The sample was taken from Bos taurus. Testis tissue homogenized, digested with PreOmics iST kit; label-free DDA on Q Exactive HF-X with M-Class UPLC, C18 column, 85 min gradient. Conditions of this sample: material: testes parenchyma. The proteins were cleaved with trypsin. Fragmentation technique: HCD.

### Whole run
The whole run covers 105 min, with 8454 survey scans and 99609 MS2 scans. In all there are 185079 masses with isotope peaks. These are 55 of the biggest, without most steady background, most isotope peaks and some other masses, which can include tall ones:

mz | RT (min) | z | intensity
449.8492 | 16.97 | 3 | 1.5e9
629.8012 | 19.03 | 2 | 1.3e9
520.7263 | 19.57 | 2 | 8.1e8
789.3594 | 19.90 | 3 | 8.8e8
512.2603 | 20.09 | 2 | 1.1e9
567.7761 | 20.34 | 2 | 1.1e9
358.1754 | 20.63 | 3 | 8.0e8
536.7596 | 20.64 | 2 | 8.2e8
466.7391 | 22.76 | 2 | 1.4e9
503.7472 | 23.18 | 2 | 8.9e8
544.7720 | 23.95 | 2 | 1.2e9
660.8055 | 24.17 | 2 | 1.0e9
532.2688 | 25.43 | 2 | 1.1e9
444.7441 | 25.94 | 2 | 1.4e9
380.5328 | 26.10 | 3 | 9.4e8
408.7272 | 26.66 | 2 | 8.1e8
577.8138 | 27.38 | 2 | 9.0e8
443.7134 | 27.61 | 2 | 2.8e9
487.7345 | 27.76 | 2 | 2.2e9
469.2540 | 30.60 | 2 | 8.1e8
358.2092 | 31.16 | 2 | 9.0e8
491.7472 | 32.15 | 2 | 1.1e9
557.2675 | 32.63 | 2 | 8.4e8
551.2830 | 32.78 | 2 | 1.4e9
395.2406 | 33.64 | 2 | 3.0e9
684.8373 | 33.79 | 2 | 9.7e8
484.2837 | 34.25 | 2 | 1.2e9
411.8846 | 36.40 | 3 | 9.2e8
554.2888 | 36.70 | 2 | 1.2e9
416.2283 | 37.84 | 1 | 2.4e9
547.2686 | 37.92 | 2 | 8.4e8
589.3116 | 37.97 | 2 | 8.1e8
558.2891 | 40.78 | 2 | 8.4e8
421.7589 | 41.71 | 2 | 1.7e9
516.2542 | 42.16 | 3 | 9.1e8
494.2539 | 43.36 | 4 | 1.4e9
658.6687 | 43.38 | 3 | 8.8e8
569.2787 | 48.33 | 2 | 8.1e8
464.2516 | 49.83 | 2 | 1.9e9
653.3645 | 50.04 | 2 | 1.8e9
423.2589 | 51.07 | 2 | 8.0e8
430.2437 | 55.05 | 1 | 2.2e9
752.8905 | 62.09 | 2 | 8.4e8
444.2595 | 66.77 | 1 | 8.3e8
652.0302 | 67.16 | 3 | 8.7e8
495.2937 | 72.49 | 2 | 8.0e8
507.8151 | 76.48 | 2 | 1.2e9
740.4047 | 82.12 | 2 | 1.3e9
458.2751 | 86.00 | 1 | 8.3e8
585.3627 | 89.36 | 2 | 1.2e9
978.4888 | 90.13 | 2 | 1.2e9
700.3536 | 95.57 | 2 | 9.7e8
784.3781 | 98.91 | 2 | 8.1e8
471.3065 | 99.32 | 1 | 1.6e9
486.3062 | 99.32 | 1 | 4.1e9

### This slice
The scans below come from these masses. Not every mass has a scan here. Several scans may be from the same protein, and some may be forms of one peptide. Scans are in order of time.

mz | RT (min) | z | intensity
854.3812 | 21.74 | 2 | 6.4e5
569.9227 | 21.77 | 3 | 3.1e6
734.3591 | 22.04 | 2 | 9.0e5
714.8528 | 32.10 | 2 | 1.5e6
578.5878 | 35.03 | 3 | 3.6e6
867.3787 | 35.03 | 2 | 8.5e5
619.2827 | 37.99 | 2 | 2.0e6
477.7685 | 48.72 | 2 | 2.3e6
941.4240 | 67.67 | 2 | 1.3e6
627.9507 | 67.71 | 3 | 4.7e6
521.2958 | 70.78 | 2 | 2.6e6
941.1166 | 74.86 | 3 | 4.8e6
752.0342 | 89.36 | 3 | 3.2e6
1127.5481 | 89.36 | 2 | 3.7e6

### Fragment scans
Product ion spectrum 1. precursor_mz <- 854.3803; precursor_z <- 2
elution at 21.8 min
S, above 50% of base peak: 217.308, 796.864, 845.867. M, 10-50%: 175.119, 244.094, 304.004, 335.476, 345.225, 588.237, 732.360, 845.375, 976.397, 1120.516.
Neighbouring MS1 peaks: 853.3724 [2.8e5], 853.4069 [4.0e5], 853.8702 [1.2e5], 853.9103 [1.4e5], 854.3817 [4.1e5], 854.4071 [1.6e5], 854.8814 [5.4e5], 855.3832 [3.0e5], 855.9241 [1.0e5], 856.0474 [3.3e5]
What each peak is:
mz,ion
175.119,y1
345.225,y3
732.360,y7
1120.516,y11
796.864,y16 2+
588.237,b6
976.397,b10
845.375,parent-H2O 2+
845.867,parent-NH3 2+
Best match: DSGRGDSVSDNGSEGLR - 90%

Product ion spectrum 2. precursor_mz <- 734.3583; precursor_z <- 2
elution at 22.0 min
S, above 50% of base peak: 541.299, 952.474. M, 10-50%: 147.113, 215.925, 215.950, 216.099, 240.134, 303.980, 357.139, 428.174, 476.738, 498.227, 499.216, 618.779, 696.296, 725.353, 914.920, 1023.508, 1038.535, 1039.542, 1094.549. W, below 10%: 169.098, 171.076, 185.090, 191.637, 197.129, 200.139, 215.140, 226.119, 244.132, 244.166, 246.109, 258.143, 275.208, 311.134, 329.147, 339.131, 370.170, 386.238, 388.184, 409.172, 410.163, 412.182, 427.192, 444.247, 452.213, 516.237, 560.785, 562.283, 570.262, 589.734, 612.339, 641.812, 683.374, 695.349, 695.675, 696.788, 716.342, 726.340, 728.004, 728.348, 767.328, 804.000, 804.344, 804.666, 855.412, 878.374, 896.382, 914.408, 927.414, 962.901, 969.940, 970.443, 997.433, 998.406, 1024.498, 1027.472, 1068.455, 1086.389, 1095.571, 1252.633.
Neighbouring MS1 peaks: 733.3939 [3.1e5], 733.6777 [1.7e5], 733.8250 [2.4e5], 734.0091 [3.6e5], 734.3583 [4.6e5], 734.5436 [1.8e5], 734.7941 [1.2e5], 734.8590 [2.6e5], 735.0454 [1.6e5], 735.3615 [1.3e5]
What each peak is:
mz,ion
147.113,y1
444.247,y4
541.299,y5
612.339,y6
683.374,y7
855.412,y9
952.474,y10
476.738,y10 2+
1023.508,y11
1094.549,y12
1252.633,y14
216.099,b2
516.237,b6
927.414,b11
258.143,y2-H2O
357.139,b4-NH3
427.192,b5-H2O
428.174,b5-NH3
498.227,b6-H2O
499.216,b6-NH3
767.328,b9-H2O
725.353,parent-H2O 2+
169.098,int AP
226.119,int APG
240.134,int AAP
246.109,int SSA
412.182,int PGDAA
Best match: QSSAAAPGDAAPPAEK - 99%

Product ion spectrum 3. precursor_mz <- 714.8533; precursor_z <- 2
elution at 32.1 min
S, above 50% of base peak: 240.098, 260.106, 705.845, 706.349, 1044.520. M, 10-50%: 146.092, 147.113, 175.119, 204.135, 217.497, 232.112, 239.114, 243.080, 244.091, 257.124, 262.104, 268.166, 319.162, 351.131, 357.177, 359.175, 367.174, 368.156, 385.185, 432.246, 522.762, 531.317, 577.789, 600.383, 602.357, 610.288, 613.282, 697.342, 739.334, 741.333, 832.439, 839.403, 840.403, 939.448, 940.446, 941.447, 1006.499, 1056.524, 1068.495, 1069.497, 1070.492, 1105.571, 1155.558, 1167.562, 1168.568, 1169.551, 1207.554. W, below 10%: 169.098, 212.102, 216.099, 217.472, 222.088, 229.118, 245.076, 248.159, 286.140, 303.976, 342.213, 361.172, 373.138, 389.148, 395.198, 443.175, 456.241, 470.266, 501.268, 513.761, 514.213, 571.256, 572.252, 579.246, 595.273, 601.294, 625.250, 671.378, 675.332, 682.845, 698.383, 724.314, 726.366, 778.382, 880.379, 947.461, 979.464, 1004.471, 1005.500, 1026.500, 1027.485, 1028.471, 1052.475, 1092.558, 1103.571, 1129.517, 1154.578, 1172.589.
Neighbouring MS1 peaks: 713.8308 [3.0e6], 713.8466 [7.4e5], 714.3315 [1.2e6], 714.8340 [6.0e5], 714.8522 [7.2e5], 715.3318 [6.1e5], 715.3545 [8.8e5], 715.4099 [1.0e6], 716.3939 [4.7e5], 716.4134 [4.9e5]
What each peak is:
mz,ion
147.113,y1
204.135,y2
319.162,y3
432.246,y4
531.317,y5
602.357,y6
832.439,y8
947.461,y9
1044.520,y10
522.762,y10 2+
1172.589,y11
257.124,b2
385.185,b3
1026.500,y10-H2O
1027.485,y10-NH3
513.761,y10-H2O 2+
1154.578,y11-H2O
1155.558,y11-NH3
577.789,y11-H2O 2+
239.114,b2-H2O
240.098,b2-NH3
367.174,b3-H2O
368.156,b3-NH3
579.246,b5-H2O
880.379,b8-H2O
979.464,b9-H2O
1207.554,b11-H2O
705.845,parent-H2O 2+
706.349,parent-NH3 2+
229.118,int LN[Deamidated]
286.140,int LN[Deamidated]G
443.175,int PDTE
514.213,int PDTEA
613.282,int PDTEAV
Best match: QQQPDTEAVLN[Deamidated]GK - 99%

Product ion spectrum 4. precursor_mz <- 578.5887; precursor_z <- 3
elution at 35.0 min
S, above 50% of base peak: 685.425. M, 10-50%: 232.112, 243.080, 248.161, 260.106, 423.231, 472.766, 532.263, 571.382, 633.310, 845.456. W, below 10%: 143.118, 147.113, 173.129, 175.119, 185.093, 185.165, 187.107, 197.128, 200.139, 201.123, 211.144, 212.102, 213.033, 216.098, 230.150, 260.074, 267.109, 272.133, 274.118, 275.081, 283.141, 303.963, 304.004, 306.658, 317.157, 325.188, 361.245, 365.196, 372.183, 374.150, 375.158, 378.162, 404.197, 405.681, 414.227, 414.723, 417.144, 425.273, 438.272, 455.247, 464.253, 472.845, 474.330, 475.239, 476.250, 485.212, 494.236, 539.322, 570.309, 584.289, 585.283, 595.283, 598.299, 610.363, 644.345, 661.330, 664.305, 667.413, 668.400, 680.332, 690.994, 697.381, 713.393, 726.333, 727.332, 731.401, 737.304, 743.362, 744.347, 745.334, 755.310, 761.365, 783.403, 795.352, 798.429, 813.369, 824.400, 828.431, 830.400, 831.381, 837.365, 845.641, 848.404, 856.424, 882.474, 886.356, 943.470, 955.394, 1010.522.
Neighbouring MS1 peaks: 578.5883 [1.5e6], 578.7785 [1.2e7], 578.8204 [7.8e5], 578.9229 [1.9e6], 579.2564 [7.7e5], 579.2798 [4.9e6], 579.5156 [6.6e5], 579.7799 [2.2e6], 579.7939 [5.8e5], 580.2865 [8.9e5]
What each peak is:
mz,ion
175.119,y1
475.239,y3
532.263,y4
633.310,y5
317.157,y5 2+
761.365,y6
848.404,y7
365.196,b3
494.236,b4
595.283,b5
755.310,b6
378.162,b6 2+
886.356,b7
272.133,y2-NH3
743.362,y6-H2O
744.347,y6-NH3
372.183,y6-H2O 2+
830.400,y7-H2O
831.381,y7-NH3
737.304,b6-H2O
955.394,b8-H2O
200.139,a2
Best match: NIHETC[Carbamidomethyl]MSQTGWNR - 90%

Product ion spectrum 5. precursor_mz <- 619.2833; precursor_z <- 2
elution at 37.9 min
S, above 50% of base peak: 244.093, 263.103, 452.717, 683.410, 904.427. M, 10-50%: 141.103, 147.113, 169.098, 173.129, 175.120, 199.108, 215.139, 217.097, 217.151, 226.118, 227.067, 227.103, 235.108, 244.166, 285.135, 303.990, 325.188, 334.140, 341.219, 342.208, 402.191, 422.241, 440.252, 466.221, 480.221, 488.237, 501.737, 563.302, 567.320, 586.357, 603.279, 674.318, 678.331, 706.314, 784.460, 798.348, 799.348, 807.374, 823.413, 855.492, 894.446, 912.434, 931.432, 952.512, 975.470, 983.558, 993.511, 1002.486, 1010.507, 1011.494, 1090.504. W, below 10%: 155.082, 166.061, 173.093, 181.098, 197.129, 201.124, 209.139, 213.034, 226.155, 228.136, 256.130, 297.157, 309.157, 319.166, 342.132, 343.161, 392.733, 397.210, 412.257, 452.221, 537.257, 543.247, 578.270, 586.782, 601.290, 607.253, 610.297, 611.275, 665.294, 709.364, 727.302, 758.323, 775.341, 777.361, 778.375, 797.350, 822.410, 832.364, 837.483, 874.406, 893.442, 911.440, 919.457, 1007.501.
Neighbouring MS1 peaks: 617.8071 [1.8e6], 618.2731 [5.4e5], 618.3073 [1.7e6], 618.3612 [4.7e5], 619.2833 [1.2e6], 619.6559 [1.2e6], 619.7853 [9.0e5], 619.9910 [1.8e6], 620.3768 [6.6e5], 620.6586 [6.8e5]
What each peak is:
mz,ion
147.113,y1
563.302,y5
678.331,y6
807.374,y7
904.427,y8
452.717,y8 2+
975.470,y9
488.237,y9 2+
263.103,b2
334.140,b3
235.108,a2
342.132,int PED
Best match: FDAPEDSSLEK - 99%

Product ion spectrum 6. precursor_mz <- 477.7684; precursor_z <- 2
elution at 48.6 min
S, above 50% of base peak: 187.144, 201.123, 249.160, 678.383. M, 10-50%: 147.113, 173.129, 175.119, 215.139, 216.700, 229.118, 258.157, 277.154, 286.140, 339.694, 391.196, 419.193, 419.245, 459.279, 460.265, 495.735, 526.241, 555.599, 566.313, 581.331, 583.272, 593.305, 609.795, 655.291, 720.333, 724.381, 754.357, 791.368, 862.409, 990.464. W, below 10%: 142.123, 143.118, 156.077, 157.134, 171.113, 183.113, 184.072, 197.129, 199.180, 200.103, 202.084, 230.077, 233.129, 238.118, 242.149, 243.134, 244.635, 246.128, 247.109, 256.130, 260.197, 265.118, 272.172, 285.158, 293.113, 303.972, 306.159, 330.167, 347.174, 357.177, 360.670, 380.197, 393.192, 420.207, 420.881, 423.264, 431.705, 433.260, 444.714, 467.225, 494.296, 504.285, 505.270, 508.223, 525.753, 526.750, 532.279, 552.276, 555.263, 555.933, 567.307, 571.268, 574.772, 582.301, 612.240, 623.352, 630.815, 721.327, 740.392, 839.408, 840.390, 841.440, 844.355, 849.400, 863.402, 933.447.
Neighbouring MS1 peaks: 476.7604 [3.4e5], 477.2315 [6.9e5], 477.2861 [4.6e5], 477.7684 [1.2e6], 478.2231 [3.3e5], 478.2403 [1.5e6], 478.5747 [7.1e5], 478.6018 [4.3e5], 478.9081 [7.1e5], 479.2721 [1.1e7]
What each peak is:
mz,ion
147.113,y1
260.197,y2
423.264,y3
494.296,y4
581.331,y5
678.383,y6
339.694,y6 2+
841.440,y7
277.154,b2
532.279,b5
249.160,a2
504.285,a5
238.118,int PSA-H2O
256.130,int PSA
419.193,int YPSA
Best match: IYPSAYIK - 99%
Probably mixed in: TIDLGAAAHYTGDK, charge 3, m/z 478.24; its peaks: b2 215.139, b3 330.167, y4 420.207, y5 583.272, y6 720.333, y7 791.368, y8 862.409, y9 933.447, y10 990.464

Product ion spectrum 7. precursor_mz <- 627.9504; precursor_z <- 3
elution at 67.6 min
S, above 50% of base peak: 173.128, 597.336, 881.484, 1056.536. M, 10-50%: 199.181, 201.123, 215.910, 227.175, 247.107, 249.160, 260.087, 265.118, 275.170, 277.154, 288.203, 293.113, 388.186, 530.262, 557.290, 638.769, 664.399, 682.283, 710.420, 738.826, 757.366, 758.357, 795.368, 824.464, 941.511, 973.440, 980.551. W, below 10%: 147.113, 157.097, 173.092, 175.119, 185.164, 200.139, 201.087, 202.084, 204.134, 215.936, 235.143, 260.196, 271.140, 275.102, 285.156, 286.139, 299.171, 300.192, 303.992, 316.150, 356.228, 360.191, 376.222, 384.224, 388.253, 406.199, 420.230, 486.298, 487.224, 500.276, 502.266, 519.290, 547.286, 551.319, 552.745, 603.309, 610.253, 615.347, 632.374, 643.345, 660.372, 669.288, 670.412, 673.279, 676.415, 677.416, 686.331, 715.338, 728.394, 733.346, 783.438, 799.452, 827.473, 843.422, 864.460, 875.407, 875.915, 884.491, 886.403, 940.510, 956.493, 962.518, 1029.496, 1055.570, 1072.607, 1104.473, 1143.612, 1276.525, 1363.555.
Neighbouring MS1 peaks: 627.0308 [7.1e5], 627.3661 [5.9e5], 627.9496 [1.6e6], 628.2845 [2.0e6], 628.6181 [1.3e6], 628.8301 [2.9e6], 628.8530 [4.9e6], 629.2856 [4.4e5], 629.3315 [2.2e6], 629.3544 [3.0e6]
What each peak is:
mz,ion
147.113,y1
260.196,y2
420.230,y3
557.290,y4
686.331,y5
757.366,y6
886.403,y7
973.440,y8
487.224,y8 2+
1104.473,y9
552.745,y9 2+
610.253,y10 2+
1276.525,y11
638.769,y11 2+
1363.555,y12
682.283,y12 2+
738.826,y13 2+
795.368,y14 2+
293.113,b2
406.199,b3
519.290,b4
673.279,y12-H2O 2+
275.102,b2-H2O
388.186,b3-H2O
265.118,a2
260.087,int SGD
Best match: EYLLSGDMSEAEHC[Carbamidomethyl]LK - 99%
Probably mixed in: IYVGNLPPDIR, charge 2, m/z 628.85; its peaks: y1 175.119, b2 277.154, y2 288.203, b3 376.222, b5 547.286, y5 597.336, b6 660.372, y6 710.420, y7 824.464, y8 881.484, y9 980.551, y10 1143.612

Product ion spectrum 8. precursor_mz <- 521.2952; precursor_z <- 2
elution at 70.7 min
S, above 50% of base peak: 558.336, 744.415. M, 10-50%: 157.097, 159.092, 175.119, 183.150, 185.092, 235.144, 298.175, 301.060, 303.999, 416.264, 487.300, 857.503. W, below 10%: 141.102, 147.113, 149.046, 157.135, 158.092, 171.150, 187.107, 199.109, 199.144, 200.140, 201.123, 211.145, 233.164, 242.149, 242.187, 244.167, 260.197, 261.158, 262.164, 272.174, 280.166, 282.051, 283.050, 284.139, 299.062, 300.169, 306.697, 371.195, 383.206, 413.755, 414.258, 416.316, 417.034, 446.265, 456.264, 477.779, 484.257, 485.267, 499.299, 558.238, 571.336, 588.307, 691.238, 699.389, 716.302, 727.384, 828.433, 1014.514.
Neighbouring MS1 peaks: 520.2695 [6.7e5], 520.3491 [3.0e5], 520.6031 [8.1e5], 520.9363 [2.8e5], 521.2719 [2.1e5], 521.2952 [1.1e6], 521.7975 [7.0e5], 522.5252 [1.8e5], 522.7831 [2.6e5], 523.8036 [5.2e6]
What each peak is:
mz,ion
175.119,y1
416.264,y4
487.300,y5
558.336,y6
744.415,y7
857.503,y8
477.779,y9 2+
185.092,b2
298.175,b3
484.257,b4
158.092,y1-NH3
727.384,y7-NH3
280.166,b3-H2O
157.097,a2
456.264,a4
183.150,int PL-CO
211.145,int PL
242.149,int AGL
272.174,int LW-CO
300.169,int LW
159.092,immonium W
Best match: SPLWAAGLAR - 99%

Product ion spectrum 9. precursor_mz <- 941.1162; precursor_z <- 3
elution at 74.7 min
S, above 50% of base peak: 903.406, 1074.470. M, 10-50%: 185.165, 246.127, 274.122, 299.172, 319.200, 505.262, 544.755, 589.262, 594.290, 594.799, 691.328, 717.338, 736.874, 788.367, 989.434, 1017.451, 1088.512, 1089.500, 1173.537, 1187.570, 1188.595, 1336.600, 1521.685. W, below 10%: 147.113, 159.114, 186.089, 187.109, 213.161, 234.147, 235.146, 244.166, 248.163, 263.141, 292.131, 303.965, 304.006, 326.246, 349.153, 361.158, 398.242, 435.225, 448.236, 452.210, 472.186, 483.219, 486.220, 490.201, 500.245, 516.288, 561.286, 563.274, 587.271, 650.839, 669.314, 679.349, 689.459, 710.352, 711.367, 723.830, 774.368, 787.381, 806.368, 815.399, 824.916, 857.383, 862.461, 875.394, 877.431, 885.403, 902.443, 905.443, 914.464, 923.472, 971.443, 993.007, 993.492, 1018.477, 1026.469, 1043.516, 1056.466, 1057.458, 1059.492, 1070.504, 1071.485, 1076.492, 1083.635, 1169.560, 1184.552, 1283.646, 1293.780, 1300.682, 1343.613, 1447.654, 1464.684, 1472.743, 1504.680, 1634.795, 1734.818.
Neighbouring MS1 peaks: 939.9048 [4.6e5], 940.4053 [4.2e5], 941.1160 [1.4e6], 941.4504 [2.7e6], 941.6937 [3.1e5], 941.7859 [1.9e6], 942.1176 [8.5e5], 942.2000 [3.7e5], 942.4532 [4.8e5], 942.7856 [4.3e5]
What each peak is:
mz,ion
147.113,y1
248.163,y2
319.200,y3
448.236,y4
505.262,y5
691.328,y7
806.368,y8
903.406,y9
452.210,y9 2+
1017.451,y10
1074.470,y11
1173.537,y12
587.271,y12 2+
1336.600,y13
1464.684,y14
1521.685,y15
1634.795,y16
274.122,b2
361.158,b3
490.201,b4
589.262,b5
788.367,b7
875.394,b8
989.434,b9
1088.512,b10
1187.570,b11
1300.682,b12
885.403,y9-H2O
1056.466,y11-H2O
1057.458,y11-NH3
1447.654,y14-NH3
723.830,y14-H2O 2+
1504.680,y15-NH3
472.186,b4-H2O
857.383,b8-H2O
971.443,b9-H2O
1070.504,b10-H2O
1071.485,b10-NH3
1169.560,b11-H2O
1283.646,b12-NH3
246.127,a2
185.165,int VL-CO
186.089,int GQ
213.161,int VL
235.146,int YV-CO
263.141,int YV
292.131,int QY
299.172,int VQA
349.153,int GQY
398.242,int VLGQ
Best match: C[Carbamidomethyl]ISEVQASNVVLGQYVGNPDGEGEATK - 99%

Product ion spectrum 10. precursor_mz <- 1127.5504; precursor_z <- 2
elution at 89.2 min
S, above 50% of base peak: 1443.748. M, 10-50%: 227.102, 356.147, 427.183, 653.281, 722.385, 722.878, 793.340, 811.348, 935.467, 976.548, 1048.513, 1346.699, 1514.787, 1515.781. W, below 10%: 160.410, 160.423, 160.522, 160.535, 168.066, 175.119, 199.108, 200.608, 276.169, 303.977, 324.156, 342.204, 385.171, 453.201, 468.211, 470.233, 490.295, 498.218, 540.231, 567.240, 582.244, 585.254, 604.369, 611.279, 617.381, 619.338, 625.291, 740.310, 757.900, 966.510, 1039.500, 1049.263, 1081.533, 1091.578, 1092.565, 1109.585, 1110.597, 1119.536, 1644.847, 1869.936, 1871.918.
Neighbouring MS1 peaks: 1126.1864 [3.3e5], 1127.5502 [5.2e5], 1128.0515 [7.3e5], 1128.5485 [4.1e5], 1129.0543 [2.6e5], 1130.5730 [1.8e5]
What each peak is:
mz,ion
175.119,y1
276.169,y2
490.295,y4
619.338,y5
976.548,y8
1091.578,y9
1346.699,y12
1443.748,y13
722.385,y13 2+
1514.787,y14
757.900,y14 2+
1869.936,y17
935.467,y17 2+
1048.513,y19 2+
385.171,b4
740.310,b7
811.348,b8
1039.500,y19-H2O 2+
793.340,b8-H2O
199.108,int PE-CO
227.102,int PE
324.156,int PEP
356.147,int EPE
427.183,int PEEA
453.201,int PEPE
468.211,int PPSAD
582.244,int PEPEE
653.281,int PEPEEA
1515.781,y14 isotope
Best match: ASPEPEEAPPSADPFLETLTR - 99%

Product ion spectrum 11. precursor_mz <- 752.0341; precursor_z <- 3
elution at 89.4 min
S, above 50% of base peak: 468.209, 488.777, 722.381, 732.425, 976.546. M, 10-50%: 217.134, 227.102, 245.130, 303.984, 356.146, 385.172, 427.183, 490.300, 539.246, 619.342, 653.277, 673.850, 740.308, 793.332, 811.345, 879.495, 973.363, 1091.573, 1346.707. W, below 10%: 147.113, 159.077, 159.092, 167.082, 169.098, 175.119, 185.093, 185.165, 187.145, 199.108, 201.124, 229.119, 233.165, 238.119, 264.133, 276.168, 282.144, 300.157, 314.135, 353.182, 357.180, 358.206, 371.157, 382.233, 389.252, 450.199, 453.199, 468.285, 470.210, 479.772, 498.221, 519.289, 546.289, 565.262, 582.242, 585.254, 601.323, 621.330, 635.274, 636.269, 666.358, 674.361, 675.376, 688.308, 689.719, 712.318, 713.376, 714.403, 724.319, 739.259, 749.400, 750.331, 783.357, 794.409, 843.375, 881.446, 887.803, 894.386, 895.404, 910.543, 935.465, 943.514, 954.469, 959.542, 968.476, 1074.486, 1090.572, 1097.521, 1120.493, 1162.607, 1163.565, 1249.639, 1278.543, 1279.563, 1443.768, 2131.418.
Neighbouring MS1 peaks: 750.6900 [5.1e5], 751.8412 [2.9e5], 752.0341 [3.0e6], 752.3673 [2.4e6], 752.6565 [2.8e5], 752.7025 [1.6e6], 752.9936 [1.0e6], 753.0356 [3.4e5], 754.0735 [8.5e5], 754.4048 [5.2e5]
The same neutral mass as scan 10, in a different charge state and at about the same time. Shared peaks include that scan's y2, y4, y5, y8, y9, y12, y13 2+ and y17 2+.
What each peak is:
mz,ion
175.119,y1
276.168,y2
389.252,y3
490.300,y4
619.342,y5
732.425,y6
879.495,y7
976.546,y8
488.777,y8 2+
1091.573,y9
546.289,y9 2+
1162.607,y10
1249.639,y11
1346.707,y12
673.850,y12 2+
722.381,y13 2+
935.465,y17 2+
159.077,b2
385.172,b4
740.308,b7
811.345,b8
1278.543,b13
601.323,y5-H2O
358.206,y6-NH3 2+
479.772,y8-H2O 2+
713.376,y13-H2O 2+
238.119,b3-H2O
793.332,b8-H2O
1074.486,b11-H2O
357.180,a4
712.318,a7
783.357,a8
167.082,int SP-H2O
169.098,int AP
185.093,int SP
199.108,int PE-CO
217.134,int PF-CO
227.102,int PE
245.130,int PF
264.133,int PPS-H2O
282.144,int PPS
314.135,int SPE
353.182,int APPS
356.146,int EPE
371.157,int PSAD
427.183,int PEEA
453.199,int PEPE
468.209,int PPSAD
565.262,int PPSADP
582.242,int PEPEE
653.277,int PEPEEA
Best match: ASPEPEEAPPSADPFLETLTR - 99%

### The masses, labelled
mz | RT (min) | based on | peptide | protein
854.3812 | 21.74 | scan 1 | DSGRGDSVSDNGSEGLR | PDCD4
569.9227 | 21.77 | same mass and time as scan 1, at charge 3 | DSGRGDSVSDNGSEGLR | PDCD4
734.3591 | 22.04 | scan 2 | QSSAAAPGDAAPPAEK | PPP1R10
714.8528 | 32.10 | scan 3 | QQQPDTEAVLN[Deamidated]GK | CLNS1A
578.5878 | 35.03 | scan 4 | NIHETC[Carbamidomethyl]MSQTGWNR | G6PD
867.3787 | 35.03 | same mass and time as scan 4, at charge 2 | NIHETC[Carbamidomethyl]MSQTGWNR | G6PD
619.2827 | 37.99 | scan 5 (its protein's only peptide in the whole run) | FDAPEDSSLEK | SDHAF4 (rests on one peptide)
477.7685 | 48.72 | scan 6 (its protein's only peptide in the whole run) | IYPSAYIK | SMAD4 (rests on one peptide)
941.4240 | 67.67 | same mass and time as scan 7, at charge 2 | EYLLSGDMSEAEHC[Carbamidomethyl]LK | PDCD4
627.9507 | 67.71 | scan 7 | EYLLSGDMSEAEHC[Carbamidomethyl]LK | PDCD4
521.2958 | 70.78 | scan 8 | SPLWAAGLAR | AMH
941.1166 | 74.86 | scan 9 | C[Carbamidomethyl]ISEVQASNVVLGQYVGNPDGEGEATK | G6PD
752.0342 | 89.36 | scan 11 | ASPEPEEAPPSADPFLETLTR | AMH
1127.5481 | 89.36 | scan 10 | ASPEPEEAPPSADPFLETLTR | AMH

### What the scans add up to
- Scans 1 and 7: 2 peptides of Programmed cell death protein 4 (PDCD4, A4IFD1). These scans cover residues 70-86 and 337-352 of its 469 residues.
- Scans 4 and 9: 2 peptides of Glucose-6-phosphate 1-dehydrogenase (G6PD, A0AAA9SCJ6). These scans cover residues 223-236 and 364-390 of its 585 residues.
- Scans 8, 10 and 11: 2 peptides of Muellerian-inhibiting factor (AMH, P03972). These scans cover residues 291-311 and 383-392 of its 575 residues.